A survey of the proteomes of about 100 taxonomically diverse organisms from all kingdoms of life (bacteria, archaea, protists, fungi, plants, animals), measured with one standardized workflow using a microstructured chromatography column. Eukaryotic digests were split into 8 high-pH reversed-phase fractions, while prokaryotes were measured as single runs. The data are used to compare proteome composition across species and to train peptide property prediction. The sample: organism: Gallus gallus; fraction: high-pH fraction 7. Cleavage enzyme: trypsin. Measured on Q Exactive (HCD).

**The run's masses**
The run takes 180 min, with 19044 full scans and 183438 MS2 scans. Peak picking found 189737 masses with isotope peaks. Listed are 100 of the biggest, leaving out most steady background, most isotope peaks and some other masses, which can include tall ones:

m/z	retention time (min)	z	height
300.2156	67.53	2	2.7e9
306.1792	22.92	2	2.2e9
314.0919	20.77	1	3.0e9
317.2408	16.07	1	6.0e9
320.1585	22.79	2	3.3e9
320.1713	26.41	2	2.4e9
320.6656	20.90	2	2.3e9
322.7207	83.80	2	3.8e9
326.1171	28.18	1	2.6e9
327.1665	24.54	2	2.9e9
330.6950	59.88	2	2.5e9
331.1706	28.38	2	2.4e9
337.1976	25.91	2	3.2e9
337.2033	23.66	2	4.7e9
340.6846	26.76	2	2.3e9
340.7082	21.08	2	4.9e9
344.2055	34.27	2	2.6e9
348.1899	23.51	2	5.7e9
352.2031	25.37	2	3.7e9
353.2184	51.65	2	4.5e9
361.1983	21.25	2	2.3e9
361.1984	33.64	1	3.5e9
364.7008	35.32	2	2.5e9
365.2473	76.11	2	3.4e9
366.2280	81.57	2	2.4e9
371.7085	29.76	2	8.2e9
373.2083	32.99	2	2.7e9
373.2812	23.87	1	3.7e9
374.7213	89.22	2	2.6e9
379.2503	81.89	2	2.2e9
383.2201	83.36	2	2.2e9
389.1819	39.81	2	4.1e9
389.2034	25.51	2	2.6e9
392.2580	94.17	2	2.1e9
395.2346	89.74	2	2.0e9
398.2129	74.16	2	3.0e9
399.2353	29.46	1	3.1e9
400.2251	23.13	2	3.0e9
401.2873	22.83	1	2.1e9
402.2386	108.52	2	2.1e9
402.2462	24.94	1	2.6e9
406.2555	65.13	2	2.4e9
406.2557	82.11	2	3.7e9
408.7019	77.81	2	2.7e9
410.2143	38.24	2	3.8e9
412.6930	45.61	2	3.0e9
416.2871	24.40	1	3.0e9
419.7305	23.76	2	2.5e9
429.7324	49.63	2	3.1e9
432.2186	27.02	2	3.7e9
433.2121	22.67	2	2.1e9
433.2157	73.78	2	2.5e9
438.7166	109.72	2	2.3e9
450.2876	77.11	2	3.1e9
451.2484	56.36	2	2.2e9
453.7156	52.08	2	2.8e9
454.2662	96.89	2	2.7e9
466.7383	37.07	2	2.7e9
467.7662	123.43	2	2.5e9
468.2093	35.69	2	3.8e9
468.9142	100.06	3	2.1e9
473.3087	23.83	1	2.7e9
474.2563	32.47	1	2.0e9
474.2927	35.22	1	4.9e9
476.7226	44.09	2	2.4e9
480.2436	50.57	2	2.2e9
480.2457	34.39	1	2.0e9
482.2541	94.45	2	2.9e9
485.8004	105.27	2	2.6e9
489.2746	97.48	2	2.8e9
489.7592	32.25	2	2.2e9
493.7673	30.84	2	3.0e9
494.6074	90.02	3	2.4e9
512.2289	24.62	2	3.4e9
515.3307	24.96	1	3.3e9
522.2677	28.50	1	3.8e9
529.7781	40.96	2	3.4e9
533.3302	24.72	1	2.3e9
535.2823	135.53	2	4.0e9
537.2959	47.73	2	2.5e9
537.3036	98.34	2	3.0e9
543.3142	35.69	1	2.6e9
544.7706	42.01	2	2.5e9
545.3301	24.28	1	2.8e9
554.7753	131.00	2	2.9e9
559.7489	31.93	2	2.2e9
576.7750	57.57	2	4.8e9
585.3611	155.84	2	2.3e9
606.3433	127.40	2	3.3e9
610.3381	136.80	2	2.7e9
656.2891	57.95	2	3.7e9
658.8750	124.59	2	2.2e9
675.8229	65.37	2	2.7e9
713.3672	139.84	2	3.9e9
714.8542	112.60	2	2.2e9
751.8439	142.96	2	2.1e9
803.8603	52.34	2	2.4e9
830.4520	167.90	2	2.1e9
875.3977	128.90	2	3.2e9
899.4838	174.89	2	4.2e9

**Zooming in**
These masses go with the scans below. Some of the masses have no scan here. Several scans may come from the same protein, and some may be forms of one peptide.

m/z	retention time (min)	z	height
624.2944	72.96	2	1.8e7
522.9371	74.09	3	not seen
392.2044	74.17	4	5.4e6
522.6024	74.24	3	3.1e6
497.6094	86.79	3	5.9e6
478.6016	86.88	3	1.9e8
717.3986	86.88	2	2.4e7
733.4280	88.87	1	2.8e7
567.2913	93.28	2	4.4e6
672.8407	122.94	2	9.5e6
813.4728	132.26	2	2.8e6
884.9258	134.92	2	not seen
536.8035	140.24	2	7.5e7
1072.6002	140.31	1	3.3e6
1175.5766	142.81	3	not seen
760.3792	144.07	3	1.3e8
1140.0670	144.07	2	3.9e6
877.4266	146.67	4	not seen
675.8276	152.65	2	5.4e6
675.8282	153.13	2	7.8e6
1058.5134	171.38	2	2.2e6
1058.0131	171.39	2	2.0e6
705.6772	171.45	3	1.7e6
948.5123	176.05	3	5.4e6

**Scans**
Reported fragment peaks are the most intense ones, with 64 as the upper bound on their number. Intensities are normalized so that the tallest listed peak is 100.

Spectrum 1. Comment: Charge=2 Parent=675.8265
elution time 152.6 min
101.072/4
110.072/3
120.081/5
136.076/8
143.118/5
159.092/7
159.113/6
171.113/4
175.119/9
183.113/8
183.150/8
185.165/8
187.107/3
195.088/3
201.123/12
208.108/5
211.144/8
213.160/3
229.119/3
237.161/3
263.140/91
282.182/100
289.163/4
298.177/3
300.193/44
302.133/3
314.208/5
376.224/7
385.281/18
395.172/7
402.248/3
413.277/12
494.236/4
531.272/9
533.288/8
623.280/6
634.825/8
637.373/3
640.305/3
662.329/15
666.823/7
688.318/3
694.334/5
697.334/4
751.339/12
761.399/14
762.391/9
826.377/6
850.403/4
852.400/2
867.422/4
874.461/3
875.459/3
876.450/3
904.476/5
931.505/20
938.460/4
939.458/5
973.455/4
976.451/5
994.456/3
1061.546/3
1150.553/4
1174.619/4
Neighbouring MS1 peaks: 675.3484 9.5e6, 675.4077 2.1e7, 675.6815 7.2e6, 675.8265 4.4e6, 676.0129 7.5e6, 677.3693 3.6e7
Best candidate: QPWLEFDM(ox)LR 90%
Source protein: Large ribosomal subunit protein bL19m (MRPL19, A0A8V0XZI9)
Identified fragments:
175.119 y_1
395.172 b_3-NH3
159.092 imm W
666.823 precursor-H2O++
826.377 y_6
208.108 b_2-H2O
939.458 y_7
120.081 imm F
101.072 a_1
697.334 y_5
875.459 y_7-CH4SO
1061.546 y_8-CH4SO

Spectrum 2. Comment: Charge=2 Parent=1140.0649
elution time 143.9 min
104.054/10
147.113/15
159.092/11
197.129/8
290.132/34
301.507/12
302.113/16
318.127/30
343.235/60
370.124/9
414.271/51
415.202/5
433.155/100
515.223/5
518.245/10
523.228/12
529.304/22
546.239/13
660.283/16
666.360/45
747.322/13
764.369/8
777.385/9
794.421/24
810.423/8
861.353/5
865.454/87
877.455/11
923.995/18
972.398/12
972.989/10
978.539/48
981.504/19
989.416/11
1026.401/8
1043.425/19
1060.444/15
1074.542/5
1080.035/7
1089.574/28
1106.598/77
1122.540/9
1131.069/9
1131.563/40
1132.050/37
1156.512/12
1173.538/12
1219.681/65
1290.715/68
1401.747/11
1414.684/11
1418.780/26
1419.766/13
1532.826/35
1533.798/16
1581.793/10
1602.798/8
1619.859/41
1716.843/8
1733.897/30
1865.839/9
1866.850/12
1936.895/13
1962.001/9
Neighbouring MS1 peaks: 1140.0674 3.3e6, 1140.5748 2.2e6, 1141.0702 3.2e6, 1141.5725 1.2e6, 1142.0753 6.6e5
Best candidate: MWDLNSNQAIQIAQHDAPVK 99%
Source protein: mRNA export factor (RAE1, A5GFN6, Sus scrofa)
Identified fragments:
433.155 b_3
865.454 y_8
1106.598 y_10
1290.715 y_12
1219.681 y_11
343.235 y_3
414.271 y_4
978.539 y_9
666.360 y_6
1619.859 y_15
1131.563 precursor-NH3++
1532.826 y_14
290.132 a_2
1733.897 y_16
318.127 b_2
1089.574 y_10-NH3
1418.780 y_13
794.421 y_7
529.304 y_5
1043.425 b_9-NH3
981.504 y_18++
923.995 y_17++
660.283 b_5
302.113 internal WD
147.113 y_1
1060.444 b_9
546.239 b_4
1936.895 b_17
747.322 b_6
1173.538 b_10
972.398 b_8-NH3
1156.512 b_10-NH3
989.416 b_8
1414.684 b_12
1401.747 y_13-NH3
159.092 imm W
104.054 imm M
972.989 y_18-NH3++
518.245 a_4
1131.069 precursor-H2O++
777.385 y_7-NH3
1962.001 y_18
810.423 y_15++
197.129 internal PV
861.353 b_7
1074.542 y_19++

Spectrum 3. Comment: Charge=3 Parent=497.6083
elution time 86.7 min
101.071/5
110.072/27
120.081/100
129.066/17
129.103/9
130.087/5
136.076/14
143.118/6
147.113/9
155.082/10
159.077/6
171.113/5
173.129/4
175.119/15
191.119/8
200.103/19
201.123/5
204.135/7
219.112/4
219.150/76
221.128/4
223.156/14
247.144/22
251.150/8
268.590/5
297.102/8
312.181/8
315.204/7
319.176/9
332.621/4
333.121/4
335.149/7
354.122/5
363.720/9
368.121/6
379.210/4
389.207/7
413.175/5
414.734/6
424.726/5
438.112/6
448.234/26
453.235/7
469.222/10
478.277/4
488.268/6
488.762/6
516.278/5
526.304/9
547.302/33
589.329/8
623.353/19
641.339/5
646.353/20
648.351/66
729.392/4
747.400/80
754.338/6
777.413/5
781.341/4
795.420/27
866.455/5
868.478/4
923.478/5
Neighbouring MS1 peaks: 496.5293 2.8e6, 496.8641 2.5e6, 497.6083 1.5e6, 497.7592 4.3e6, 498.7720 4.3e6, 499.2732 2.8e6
Best candidate: VAIH(cam)YINPPNPAK 35%
Source protein: mRNA export factor (RAE1, A5GFN6, Sus scrofa), if the peptide is right
Identified fragments:
110.072 imm H
623.353 y_6
136.076 imm Y
526.304 y_5
147.113 y_1
129.103 y_1-H2O
312.181 y_6++
315.204 y_3
143.118 a_2
130.087 y_1-NH3
641.339 b_5
201.123 y_2-NH3
171.113 b_2
868.478 b_7
478.277 b_4

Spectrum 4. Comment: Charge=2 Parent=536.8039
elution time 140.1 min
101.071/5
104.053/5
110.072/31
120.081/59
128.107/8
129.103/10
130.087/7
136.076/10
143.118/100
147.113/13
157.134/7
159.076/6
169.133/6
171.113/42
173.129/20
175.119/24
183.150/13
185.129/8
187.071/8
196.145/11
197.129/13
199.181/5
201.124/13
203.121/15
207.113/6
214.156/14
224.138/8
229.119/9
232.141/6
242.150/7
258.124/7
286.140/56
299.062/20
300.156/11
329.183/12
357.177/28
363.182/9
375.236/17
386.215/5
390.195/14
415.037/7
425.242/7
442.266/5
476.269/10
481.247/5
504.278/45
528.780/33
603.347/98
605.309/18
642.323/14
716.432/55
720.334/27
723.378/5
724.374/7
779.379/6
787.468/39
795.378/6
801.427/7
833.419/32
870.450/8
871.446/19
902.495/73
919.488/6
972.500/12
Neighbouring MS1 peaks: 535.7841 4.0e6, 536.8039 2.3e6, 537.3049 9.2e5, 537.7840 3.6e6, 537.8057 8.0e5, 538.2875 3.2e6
Best candidate: GLDALVESIR 99%
Source protein: B-cell lymphoma/leukemia 10 (BCL10, R4GI14)
Identified fragments:
143.118 a_2
603.347 y_5
902.495 y_8
286.140 b_3
716.432 y_6
504.278 y_4
171.113 b_2
787.468 y_7
357.177 b_4
175.119 y_1
173.129 internal SI-CO
375.236 y_3
201.124 internal SI
329.183 a_4
300.156 internal LDA
229.119 internal LD
187.071 internal DA
185.129 internal AL
157.134 internal AL-CO
159.076 internal DA-CO

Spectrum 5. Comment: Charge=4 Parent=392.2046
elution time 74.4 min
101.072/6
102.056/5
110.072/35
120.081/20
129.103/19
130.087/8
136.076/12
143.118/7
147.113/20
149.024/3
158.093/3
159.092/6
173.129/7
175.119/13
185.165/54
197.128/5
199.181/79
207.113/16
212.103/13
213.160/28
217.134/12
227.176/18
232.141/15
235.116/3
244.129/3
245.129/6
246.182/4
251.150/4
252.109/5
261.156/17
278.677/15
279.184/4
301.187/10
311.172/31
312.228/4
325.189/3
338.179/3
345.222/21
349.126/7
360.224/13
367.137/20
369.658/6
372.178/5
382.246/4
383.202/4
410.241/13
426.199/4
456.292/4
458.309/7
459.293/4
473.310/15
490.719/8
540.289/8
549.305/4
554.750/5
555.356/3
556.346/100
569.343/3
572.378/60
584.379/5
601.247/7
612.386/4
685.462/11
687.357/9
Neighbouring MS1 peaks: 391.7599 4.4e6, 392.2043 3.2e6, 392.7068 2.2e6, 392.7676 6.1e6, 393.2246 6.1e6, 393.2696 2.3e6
Best candidate: HNDPHHLEQLLGR 99%
Source protein: 5-aminolevulinate synthase, erythroid-specific, mitochondrial (ALAS2, P18080)
Identified fragments:
110.072 imm H
345.222 y_3
367.137 b_3
232.141 y_2
175.119 y_1
490.719 b_8++
349.126 b_3-H2O
601.247 b_5
458.309 y_4
369.658 b_6++
101.072 imm Q
554.750 b_9++
102.056 imm E
252.109 b_2
426.199 b_7++
569.343 y_5-NH3
158.093 y_1-NH3

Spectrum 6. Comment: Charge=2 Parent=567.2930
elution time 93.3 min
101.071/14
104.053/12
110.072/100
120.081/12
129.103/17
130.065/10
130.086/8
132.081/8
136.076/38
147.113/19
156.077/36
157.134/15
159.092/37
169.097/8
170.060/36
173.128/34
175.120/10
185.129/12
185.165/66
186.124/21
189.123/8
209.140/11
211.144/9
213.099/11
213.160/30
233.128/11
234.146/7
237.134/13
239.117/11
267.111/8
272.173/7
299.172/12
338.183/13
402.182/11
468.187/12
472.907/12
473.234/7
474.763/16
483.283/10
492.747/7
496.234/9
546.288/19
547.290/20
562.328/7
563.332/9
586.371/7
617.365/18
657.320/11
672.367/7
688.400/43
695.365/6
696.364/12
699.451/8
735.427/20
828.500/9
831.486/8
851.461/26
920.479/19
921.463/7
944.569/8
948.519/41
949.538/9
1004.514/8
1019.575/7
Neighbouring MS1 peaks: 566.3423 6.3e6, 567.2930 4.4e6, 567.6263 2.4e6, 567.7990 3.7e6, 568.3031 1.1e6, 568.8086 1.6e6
Best candidate: unknown

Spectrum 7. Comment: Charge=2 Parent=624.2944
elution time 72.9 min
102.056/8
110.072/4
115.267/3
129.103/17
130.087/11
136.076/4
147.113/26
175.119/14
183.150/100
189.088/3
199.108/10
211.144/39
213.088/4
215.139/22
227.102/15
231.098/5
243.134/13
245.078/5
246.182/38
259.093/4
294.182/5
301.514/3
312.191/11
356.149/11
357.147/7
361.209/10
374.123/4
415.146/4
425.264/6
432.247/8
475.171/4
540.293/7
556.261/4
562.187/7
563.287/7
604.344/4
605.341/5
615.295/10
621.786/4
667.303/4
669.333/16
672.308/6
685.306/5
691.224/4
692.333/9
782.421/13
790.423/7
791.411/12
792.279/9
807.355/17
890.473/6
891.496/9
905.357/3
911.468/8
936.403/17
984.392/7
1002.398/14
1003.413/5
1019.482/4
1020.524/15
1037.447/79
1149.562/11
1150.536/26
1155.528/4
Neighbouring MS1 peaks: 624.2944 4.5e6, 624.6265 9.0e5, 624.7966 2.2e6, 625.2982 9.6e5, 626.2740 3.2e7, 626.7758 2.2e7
Best candidate: PLTEDEMADVK 99%
Source protein: B-cell lymphoma/leukemia 10 (BCL10, R4GI14)
Identified fragments:
183.150 a_2
1037.447 y_9
211.144 b_2
246.182 y_2
1150.536 y_10
147.113 y_1
215.139 internal LT
129.103 y_1-H2O
936.403 y_8
807.355 y_7
1002.398 b_9
130.087 y_1-NH3
312.191 b_3
615.295 precursor-H2O++
361.209 y_3
692.333 y_6
102.056 imm E
432.247 y_4
563.287 y_5
984.392 b_9-H2O
685.306 b_6
245.078 internal ED
294.182 b_3-H2O
231.098 internal TE
556.261 b_5
374.123 internal EDE
475.171 internal TEDE
213.088 internal TE-H2O
667.303 b_6-H2O

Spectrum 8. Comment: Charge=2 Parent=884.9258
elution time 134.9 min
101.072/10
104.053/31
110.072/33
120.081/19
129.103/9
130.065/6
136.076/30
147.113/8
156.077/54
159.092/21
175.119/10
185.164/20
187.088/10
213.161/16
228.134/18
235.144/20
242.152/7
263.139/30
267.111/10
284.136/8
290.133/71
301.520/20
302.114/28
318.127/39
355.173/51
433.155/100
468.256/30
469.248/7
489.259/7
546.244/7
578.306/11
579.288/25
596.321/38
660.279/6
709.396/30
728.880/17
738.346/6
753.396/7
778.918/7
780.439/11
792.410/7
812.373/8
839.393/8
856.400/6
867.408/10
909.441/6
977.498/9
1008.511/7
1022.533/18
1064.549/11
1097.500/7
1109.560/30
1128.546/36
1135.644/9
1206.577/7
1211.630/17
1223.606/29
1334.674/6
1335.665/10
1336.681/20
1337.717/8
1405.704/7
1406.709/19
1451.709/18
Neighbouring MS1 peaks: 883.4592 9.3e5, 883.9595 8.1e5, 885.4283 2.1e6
Relative to scan 2, the neutral mass is about 510.28 Da lighter. The peaks in common include scan 2's b_2, b_3, b_4 and b_5. Shifted by that mass: that scan's y_6 to 156.077 (y_1 here), y_7 to 284.136 (y_2 here), y_8 to 355.173 (y_3 here), y_9 to 468.256 (y_4 here), y_10 to 596.321 (y_5 here).
Best candidate: MWDLNSNQAIQIAQH 99%
Source protein: mRNA export factor (RAE1, A5GFN6, Sus scrofa)
Identified fragments:
433.155 b_3
290.133 a_2
156.077 y_1
355.173 y_3
318.127 b_2
596.321 y_5
110.072 imm H
104.053 imm M
1109.560 y_10
709.396 y_6
468.256 y_4
1223.606 y_11
302.114 internal WD
579.288 y_5-NH3
159.092 imm W
1336.681 y_12
1451.709 y_13
1022.533 y_9
228.134 internal LN
780.439 y_7
267.111 y_2-NH3
101.072 imm Q
284.136 y_2
546.244 b_4
1206.577 y_11-NH3
660.279 b_5

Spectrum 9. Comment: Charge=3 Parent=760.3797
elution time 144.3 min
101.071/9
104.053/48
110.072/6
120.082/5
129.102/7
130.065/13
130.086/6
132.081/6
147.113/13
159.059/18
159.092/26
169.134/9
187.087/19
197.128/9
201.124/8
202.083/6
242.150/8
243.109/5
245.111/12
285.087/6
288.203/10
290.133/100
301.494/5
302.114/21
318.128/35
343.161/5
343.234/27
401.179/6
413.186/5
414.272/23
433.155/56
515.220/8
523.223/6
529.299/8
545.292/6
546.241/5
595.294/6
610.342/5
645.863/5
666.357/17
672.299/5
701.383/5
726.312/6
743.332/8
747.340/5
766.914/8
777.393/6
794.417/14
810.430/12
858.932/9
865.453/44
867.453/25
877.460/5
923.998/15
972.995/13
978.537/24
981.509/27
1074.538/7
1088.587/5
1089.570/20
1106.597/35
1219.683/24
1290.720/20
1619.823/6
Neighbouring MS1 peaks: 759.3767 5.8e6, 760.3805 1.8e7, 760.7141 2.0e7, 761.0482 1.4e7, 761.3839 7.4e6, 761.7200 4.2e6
The same neutral mass as scan 2, in a different charge state and at about the same time. The peaks in common include that scan's y_9, y_10, y_11, y_12, y_15++, y_17++, y_18++ and y_19++.
Best candidate: MWDLNSNQAIQIAQHDAPVK 99%
Source protein: mRNA export factor (RAE1, A5GFN6, Sus scrofa)
Identified fragments:
290.133 a_2
433.155 b_3
104.053 imm M
865.453 y_8
1106.597 y_10
318.128 b_2
981.509 y_18++
343.234 y_3
159.092 imm W
867.453 y_16++
1219.683 y_11
978.537 y_9
414.272 y_4
302.114 internal WD
1290.720 y_12
1089.570 y_10-NH3
666.357 y_6
923.998 y_17++
794.417 y_7
147.113 y_1
972.995 y_18-NH3++
810.430 y_15++
197.128 internal PV
101.071 imm Q
169.134 internal PV-CO
858.932 y_16-NH3++
766.914 y_14++
242.150 internal IQ
529.299 y_5
1074.538 y_19++
129.102 y_1-H2O
110.072 imm H
401.179 internal SNQA
202.083 internal NS
130.086 y_1-NH3
545.292 y_10-NH3++
777.393 y_7-NH3
546.241 b_4
610.342 y_11++
1088.587 y_10-H2O
645.863 y_12++
343.161 internal DLN
243.109 internal NQ
701.383 y_13-NH3++

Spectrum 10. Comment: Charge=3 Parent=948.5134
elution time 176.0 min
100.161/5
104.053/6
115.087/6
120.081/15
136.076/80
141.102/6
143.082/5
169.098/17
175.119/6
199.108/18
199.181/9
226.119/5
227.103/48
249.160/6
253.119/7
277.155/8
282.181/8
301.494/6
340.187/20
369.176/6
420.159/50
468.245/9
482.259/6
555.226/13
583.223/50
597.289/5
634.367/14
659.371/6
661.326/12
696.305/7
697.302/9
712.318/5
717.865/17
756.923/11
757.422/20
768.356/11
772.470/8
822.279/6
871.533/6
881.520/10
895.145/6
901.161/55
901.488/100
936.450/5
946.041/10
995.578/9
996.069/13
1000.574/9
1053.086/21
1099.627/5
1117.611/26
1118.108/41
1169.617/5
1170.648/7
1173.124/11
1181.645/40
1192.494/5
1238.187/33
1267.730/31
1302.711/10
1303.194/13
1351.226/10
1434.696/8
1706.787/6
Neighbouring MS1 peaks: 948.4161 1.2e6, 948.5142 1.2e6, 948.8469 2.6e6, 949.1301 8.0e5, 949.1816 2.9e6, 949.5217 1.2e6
Best candidate: AAPELQEDVERPQIPAVEVLEELLR 99%
Source protein: 5-aminolevulinate synthase, erythroid-specific, mitochondrial (ALAS2, P18080)
Identified fragments:
901.488 y_23+++ M+1
901.161 y_23+++
1118.108 y_19++ M+1
1181.645 y_20++
1238.187 y_21++
1267.730 y_11
1117.611 y_19++
1053.086 y_18++
340.187 internal PEL
634.367 y_11++
1173.124 y_20-NH3++
946.041 y_16++
881.520 y_15++
1302.711 y_22++
1351.226 y_23++
1000.574 y_8
995.578 y_17++
468.245 internal PELQ
772.470 y_6
282.181 internal IPA
175.119 y_1
369.176 b_4
115.087 a_2
871.533 y_7
659.371 y_5
482.259 b_5
1099.627 y_9
143.082 b_2
712.318 internal PELQED
597.289 internal PELQE

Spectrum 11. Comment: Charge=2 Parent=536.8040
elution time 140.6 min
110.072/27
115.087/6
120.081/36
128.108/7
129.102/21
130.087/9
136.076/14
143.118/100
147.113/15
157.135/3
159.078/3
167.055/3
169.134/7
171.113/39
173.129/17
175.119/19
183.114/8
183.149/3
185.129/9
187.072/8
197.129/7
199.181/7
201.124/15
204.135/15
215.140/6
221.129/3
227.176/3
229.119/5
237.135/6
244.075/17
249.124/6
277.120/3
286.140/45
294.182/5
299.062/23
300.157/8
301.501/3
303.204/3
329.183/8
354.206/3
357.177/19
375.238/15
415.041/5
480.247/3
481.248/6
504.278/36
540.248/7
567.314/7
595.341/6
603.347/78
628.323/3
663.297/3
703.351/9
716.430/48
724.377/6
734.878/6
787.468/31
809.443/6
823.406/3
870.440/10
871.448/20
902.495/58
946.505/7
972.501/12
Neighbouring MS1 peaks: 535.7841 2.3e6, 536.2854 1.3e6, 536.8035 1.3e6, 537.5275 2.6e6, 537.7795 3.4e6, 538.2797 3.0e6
The same precursor as scan 4. The peaks in common include that scan's b_4, y_1, y_3, y_4, y_5, y_6, y_7 and y_8.
Best candidate: GLDALVESIR 99%
Source protein: B-cell lymphoma/leukemia 10 (BCL10, R4GI14)
Identified fragments:
143.118 a_2
603.347 y_5
902.495 y_8
716.430 y_6
286.140 b_3
171.113 b_2
504.278 y_4
787.468 y_7
175.119 y_1
357.177 b_4
173.129 internal SI-CO
375.238 y_3
201.124 internal SI
185.129 internal AL
183.114 internal SI-H2O
187.072 internal DA
300.157 internal LDA
329.183 a_4
229.119 internal LD
157.135 internal AL-CO
159.078 internal DA-CO

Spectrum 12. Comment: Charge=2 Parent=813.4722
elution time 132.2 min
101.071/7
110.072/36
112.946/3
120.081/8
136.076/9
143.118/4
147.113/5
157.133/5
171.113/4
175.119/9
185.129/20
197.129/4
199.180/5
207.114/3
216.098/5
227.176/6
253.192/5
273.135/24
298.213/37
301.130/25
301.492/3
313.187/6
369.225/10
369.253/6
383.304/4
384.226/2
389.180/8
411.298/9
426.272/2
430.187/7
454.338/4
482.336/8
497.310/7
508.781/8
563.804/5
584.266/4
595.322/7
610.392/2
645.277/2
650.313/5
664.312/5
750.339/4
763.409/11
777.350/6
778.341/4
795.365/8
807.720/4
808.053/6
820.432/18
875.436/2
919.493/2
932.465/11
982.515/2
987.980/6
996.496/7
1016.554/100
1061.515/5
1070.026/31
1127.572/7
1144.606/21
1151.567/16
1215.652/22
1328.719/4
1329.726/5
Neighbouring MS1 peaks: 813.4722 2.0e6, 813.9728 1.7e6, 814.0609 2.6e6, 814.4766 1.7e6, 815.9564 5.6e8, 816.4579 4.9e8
Best candidate: ALLLAQPVGPAPEPPR 99%
Source protein: Microtubule associated protein 10 (MAP10, A0A8V0XYA5)
Identified fragments:
1016.554 y_10
298.213 b_3
1215.652 y_12
1144.606 y_11
185.129 b_2
820.432 y_8
763.409 y_7
369.225 y_3
175.119 y_1
411.298 b_4
482.336 b_5
508.781 y_10++
595.322 y_5
101.071 imm Q
1127.572 y_11-NH3
227.176 internal LL
313.187 internal LAQ
157.133 a_2
563.804 y_11-H2O++
199.180 internal LL-CO
1329.726 y_13 M+1
454.338 a_5
1328.719 y_13
383.304 a_4
197.129 internal PV
426.272 internal LLAQ
919.493 y_9
610.392 b_6

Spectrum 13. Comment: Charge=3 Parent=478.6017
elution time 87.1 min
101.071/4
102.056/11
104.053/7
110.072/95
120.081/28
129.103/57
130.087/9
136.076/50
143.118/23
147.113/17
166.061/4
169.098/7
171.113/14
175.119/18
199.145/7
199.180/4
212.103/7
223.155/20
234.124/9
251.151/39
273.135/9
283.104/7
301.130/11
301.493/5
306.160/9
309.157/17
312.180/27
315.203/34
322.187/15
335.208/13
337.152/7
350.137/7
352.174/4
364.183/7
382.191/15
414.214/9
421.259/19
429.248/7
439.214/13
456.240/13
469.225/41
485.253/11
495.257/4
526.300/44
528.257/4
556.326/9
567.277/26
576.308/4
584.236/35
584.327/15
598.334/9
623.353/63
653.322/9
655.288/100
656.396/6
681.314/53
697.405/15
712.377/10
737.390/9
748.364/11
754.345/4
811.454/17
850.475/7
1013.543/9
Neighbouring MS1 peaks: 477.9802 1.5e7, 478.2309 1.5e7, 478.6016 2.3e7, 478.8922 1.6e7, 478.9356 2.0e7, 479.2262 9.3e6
Best candidate: VAIHYINPPNPAK 99%
Source protein: mRNA export factor (RAE1, A5GFN6, Sus scrofa)
Identified fragments:
110.072 imm H
623.353 y_6
129.103 y_1-H2O
136.076 imm Y
526.300 y_5
315.203 y_3
312.180 y_6++
143.118 a_2
421.259 b_4
811.454 b_7
147.113 y_1
309.157 internal NPP
697.405 b_6
584.327 b_5
322.187 internal AIH
171.113 b_2
485.253 internal AIHY
1013.543 y_9
556.326 a_5
414.214 internal IHY
737.390 y_7
130.087 y_1-NH3
850.475 y_8
429.248 y_4
528.257 internal HYIN
Another precursor seems to contribute: HIMGQNVADYMR/3 at m/z 478.89, with y_1 175.119, b_2 251.151, y_2 306.160, b_3 382.191, b_4 439.214, y_3 469.225, y_5 655.288, b_6 681.314

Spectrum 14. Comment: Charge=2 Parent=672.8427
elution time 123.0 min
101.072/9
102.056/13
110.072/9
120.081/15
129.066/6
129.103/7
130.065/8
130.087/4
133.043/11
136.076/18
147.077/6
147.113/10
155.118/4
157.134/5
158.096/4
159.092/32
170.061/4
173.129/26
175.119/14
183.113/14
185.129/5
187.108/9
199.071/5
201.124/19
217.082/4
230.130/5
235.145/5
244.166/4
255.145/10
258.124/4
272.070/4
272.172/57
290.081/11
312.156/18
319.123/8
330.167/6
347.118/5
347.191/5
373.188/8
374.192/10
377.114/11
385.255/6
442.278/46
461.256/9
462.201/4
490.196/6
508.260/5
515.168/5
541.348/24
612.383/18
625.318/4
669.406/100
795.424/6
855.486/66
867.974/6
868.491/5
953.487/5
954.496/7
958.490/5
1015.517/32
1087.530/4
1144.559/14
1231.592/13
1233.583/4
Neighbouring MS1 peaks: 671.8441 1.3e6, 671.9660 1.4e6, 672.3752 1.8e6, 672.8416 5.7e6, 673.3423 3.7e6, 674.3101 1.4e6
Best candidate: LSEC(cam)WGAVGLPR 99%
Source protein: 5-aminolevulinate synthase, erythroid-specific, mitochondrial (ALAS2, P18080)
Identified fragments:
669.406 y_7
855.486 y_8
272.172 y_2
442.278 y_4
1015.517 y_9
159.092 imm W
173.129 a_2
541.348 y_5
201.124 b_2
312.156 b_3-H2O
612.383 y_6
1144.559 y_10
175.119 y_1
183.113 b_2-H2O
1231.592 y_11
102.056 imm E
133.043 imm C(cam)
290.081 internal EC(cam)
377.114 internal SEC(cam)
255.145 y_2-NH3
101.072 internal GA-CO
319.123 internal C(cam)W-CO
330.167 b_3
129.066 internal GA
385.255 y_3
490.196 b_4
347.118 internal C(cam)W
508.260 y_9++
199.071 internal SE-H2O
462.201 a_4
217.082 internal SE
272.070 internal EC(cam)-H2O
Another precursor seems to contribute: WAEYGLTFTEK/2 at m/z 672.83, with y_1 147.113, b_2 258.124, y_5 625.318, y_7 795.424, y_8 958.490, y_9 1087.530

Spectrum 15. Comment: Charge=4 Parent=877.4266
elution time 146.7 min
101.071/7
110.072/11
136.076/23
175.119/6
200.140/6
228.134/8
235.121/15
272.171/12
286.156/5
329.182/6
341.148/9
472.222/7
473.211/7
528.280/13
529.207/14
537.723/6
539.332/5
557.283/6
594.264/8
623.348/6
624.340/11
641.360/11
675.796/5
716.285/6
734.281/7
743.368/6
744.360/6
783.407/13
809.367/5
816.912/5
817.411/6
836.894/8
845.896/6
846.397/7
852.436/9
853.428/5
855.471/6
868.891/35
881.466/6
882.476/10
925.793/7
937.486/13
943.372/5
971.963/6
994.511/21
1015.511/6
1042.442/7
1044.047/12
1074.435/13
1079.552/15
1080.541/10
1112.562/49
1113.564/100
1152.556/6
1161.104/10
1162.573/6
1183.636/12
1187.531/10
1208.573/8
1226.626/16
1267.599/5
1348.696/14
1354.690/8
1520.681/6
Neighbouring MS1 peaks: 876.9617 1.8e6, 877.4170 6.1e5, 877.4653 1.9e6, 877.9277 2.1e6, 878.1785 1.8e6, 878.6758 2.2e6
Best candidate: SNGTNTSAPQDIYAVNGIAFHPVHGTLATVGSD(-h2o)GR 25%; SNGTNTSAPQDIYAVNGIAFHPVHGTLATVGS(-h2o)DGR 10%
Source protein: mRNA export factor (RAE1, A5GFN6, Sus scrofa), if the peptide is right
Identified fragments (top candidate):
136.076 imm Y
994.511 y_20++
1079.552 y_22++
1348.696 y_14
937.486 y_19++
1044.047 y_21++
110.072 imm H
1161.104 y_23++
341.148 internal PQD
852.436 y_17++
473.211 y_5
101.071 imm Q
716.285 b_8-NH3
175.119 y_1
817.411 y_16++ M+1
329.182 internal ATVG
1015.511 y_11
743.368 y_15++
1152.556 y_12
744.360 y_8
816.912 y_16++

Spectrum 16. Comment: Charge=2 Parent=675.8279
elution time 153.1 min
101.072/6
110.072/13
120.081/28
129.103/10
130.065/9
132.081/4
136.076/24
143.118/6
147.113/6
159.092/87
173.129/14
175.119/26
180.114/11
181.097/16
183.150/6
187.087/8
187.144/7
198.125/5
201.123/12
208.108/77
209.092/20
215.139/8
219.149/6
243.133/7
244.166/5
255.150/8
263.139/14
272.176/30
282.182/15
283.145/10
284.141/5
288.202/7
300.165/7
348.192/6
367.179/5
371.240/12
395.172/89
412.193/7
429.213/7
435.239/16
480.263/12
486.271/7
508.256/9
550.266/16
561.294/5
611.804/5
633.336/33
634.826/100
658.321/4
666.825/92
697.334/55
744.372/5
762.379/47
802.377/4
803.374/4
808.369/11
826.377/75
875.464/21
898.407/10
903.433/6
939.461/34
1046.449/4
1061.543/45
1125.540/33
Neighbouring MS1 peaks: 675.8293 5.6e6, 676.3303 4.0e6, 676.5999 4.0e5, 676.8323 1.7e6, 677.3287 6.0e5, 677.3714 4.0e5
Same precursor as scan 1. The peaks in common include that scan's y_1, y_5, y_6 and y_7.
Best candidate: QPWLEFDM(ox)LR 99%
Source protein: Large ribosomal subunit protein bL19m (MRPL19, A0A8V0XZI9)
Identified fragments:
666.825 precursor-H2O++
395.172 b_3-NH3
159.092 imm W
208.108 b_2-H2O
826.377 y_6
697.334 y_5
762.379 y_6-CH4SO
1061.543 y_8-CH4SO
939.461 y_7
633.336 y_5-CH4SO
1125.540 y_8
120.081 imm F
175.119 y_1
875.464 y_7-CH4SO
209.092 b_2-NH3
435.239 y_3
550.266 y_4
371.240 y_3-CH4SO
808.369 y_6-H2O
898.407 b_7-H2O
508.256 b_4-NH3
215.139 internal LE-CO
288.202 y_2
429.213 internal WLE
486.271 y_4-CH4SO
243.133 internal LE
101.072 a_1
284.141 internal PW
198.125 a_2
611.804 y_9++

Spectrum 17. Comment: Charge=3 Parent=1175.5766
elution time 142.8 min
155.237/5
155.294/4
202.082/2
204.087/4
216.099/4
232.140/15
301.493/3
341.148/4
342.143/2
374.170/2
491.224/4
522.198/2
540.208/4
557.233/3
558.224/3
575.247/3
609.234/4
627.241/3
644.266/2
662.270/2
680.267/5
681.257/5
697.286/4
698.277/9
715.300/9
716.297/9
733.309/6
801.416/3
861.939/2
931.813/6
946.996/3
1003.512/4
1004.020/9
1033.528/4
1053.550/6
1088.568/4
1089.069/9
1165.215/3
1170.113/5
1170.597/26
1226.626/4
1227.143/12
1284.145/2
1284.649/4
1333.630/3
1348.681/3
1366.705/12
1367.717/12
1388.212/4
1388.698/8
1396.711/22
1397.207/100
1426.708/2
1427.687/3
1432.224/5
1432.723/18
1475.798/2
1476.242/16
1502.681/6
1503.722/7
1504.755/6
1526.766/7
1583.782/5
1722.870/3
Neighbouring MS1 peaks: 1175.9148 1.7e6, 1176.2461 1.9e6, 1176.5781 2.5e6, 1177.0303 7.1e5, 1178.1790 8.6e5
Best candidate: SNGTNTSAPQDIYAVNGIAFHPVHGTLATVGSDGR 90%
Source protein: mRNA export factor (RAE1, A5GFN6, Sus scrofa)
Identified fragments:
1170.597 y_12
1396.711 y_27++
232.140 y_2
1367.717 y_14 M+1
1366.705 y_14
716.297 b_8-NH3
1004.020 y_20++ M+1
1089.069 y_22++ M+1
715.300 b_8-H2O
1502.681 b_15-NH3
733.309 b_8
1432.224 y_28++
1170.113 y_23++
1284.649 y_25++ M+1
1003.512 y_20++
1226.626 y_24++
1033.528 y_11
1088.568 y_22++
491.224 y_5
1388.212 y_27-NH3++
341.148 internal PQD
1348.681 y_14-H2O
557.233 b_6-H2O
558.224 b_6-NH3
575.247 b_6
342.143 b_4-H2O
1284.145 y_25++
374.170 internal GTNT
202.082 b_2
644.266 b_7-H2O
662.270 b_7

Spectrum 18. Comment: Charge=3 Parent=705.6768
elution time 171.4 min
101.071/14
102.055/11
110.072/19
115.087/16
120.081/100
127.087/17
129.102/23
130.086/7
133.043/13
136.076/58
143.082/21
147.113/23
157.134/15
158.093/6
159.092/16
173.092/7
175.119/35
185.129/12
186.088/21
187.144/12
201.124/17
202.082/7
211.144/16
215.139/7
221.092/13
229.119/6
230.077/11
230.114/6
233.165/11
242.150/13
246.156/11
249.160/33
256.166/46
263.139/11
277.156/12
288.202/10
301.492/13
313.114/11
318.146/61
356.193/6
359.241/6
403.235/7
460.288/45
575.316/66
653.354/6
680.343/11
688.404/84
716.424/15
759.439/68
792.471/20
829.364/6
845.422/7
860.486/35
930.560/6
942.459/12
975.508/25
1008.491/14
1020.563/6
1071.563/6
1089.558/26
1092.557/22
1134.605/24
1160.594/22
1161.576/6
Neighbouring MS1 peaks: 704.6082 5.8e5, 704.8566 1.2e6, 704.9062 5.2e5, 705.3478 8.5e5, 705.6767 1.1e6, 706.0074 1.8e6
Best candidate: AALFSSC(cam)FAANDTALDTLAR 99%
Source protein: 5-aminolevulinate synthase, erythroid-specific, mitochondrial (ALAS2, P18080)
Identified fragments:
120.081 imm F
688.404 y_6
759.439 y_7
575.316 y_5
256.166 b_3
460.288 y_4
860.486 y_8
175.119 y_1
1089.558 y_10
975.508 y_9
1160.594 y_11
143.082 b_2
186.088 internal AN
201.124 internal LD-CO
115.087 a_2
157.134 internal AL-CO
133.043 imm C(cam)
185.129 internal AL
187.144 internal TL-CO
230.077 internal ND
246.156 y_2
173.092 internal TA
202.082 internal ND-CO
403.235 b_4
215.139 internal TL
158.093 y_1-NH3
229.119 internal LD
359.241 y_3

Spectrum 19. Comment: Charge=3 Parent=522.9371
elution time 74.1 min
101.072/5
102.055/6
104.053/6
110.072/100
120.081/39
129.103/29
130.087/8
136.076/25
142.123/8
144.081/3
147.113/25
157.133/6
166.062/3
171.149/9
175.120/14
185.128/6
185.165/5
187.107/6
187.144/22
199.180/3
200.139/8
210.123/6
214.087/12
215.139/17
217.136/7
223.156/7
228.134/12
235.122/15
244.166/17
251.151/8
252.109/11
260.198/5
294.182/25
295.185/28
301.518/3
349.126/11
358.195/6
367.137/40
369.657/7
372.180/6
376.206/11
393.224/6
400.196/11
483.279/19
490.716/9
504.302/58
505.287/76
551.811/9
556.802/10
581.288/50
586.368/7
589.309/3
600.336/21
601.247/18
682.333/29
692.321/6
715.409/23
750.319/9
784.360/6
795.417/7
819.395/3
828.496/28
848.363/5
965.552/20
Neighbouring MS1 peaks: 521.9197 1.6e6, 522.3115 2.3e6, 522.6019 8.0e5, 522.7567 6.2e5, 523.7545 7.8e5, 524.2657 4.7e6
Best candidate: HNDPHHLEQLLGR via the M+1 peak 99%
Source protein: 5-aminolevulinate synthase, erythroid-specific, mitochondrial (ALAS2, P18080)
Identified fragments:
110.072 imm H
367.137 b_3
828.496 y_7
715.409 y_6
600.336 y_10++
965.552 y_8
483.279 y_8++
601.247 b_5
175.120 y_1
349.126 b_3-H2O
252.109 b_2
551.811 y_9++
490.716 b_8++
369.657 b_6++
586.368 y_5
102.055 imm E
372.180 internal PHH
101.072 imm Q

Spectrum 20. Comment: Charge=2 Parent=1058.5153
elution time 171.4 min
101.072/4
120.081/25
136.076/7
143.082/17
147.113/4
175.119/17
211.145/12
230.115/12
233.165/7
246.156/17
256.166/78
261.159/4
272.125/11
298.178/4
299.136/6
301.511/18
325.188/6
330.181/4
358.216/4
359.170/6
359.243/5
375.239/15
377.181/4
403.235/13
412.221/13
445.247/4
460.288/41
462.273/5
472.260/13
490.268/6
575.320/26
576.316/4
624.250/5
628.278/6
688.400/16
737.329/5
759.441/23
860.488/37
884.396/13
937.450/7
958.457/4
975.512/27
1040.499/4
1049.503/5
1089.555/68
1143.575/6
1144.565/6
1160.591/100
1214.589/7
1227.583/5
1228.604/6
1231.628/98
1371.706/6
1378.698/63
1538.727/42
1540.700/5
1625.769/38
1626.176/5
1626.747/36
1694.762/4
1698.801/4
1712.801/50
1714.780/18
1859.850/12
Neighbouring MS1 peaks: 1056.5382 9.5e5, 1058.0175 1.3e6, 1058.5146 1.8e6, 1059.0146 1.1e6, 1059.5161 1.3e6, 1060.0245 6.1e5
Best candidate: AALFSSC(cam)FAANDTALDTLAR via the M+1 peak 99%
Source protein: 5-aminolevulinate synthase, erythroid-specific, mitochondrial (ALAS2, P18080)
Identified fragments:
1160.591 y_11
1231.628 y_12
256.166 b_3
1089.555 y_10
1378.698 y_13
1712.801 y_16
1538.727 y_14
460.288 y_4
1625.769 y_15
860.488 y_8
975.512 y_9
575.320 y_5
120.081 imm F
759.441 y_7
175.119 y_1
143.082 b_2
246.156 y_2
688.400 y_6
375.239 a_4
403.235 b_4
472.260 b_5-H2O
884.396 b_8
1859.850 y_17
233.165 internal LF-CO
490.268 b_5
1143.575 y_11-NH3
462.273 a_5
1540.700 b_15
1049.503 precursor-NH3++
737.329 b_7
359.243 y_3
261.159 internal LF

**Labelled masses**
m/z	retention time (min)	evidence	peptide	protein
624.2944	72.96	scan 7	PLTEDEMADVK	BCL10
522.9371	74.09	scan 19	HNDPHHLEQLLGR via the M+1 peak	ALAS2
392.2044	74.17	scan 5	HNDPHHLEQLLGR	ALAS2
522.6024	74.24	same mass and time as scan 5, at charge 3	HNDPHHLEQLLGR	ALAS2
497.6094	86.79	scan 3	VAIH(cam)YINPPNPAK (only a guess)	RAE1, if the peptide is right
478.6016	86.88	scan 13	VAIHYINPPNPAK	RAE1
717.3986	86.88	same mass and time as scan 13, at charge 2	VAIHYINPPNPAK	RAE1
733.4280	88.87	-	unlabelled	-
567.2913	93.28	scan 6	unlabelled	-
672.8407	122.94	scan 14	LSEC(cam)WGAVGLPR	ALAS2
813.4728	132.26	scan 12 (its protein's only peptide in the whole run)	ALLLAQPVGPAPEPPR	MAP10 (rests on one peptide)
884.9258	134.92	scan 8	MWDLNSNQAIQIAQH	RAE1
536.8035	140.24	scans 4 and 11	GLDALVESIR	BCL10
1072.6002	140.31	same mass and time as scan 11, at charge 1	GLDALVESIR	BCL10
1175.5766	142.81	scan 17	SNGTNTSAPQDIYAVNGIAFHPVHGTLATVGSDGR	RAE1
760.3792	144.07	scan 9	MWDLNSNQAIQIAQHDAPVK	RAE1
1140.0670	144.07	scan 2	MWDLNSNQAIQIAQHDAPVK	RAE1
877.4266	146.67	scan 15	SNGTNTSAPQDIYAVNGIAFHPVHGTLATVGSD(-h2o)GR (only a guess)	RAE1, if the peptide is right
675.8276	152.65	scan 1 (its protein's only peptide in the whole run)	QPWLEFDM(ox)LR	MRPL19 (rests on one peptide)
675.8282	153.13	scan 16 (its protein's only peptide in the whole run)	QPWLEFDM(ox)LR	MRPL19 (rests on one peptide)
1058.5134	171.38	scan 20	AALFSSC(cam)FAANDTALDTLAR via the M+1 peak	ALAS2
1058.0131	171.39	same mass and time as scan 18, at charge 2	AALFSSC(cam)FAANDTALDTLAR	ALAS2
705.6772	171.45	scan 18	AALFSSC(cam)FAANDTALDTLAR	ALAS2
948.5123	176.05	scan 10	AAPELQEDVERPQIPAVEVLEELLR	ALAS2

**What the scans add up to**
- Scans 2, 8, 9, 13 and 17: 4 peptides of mRNA export factor (RAE1, A5GFN6, Sus scrofa). These scans cover residues 112-131, 240-252 and 262-296 of its 368 residues. Scans 3 and 15 may belong here too.
- Scans 4, 7 and 11: 2 peptides of B-cell lymphoma/leukemia 10 (BCL10, R4GI14). These scans cover residues 14-24 and 85-94 of its 244 residues.
- Scans 5, 10, 14, 18, 19 and 20: 4 peptides of 5-aminolevulinate synthase, erythroid-specific, mitochondrial (ALAS2, P18080). These scans cover residues 35-59, 184-203, 236-248 and 466-477 of its 513 residues.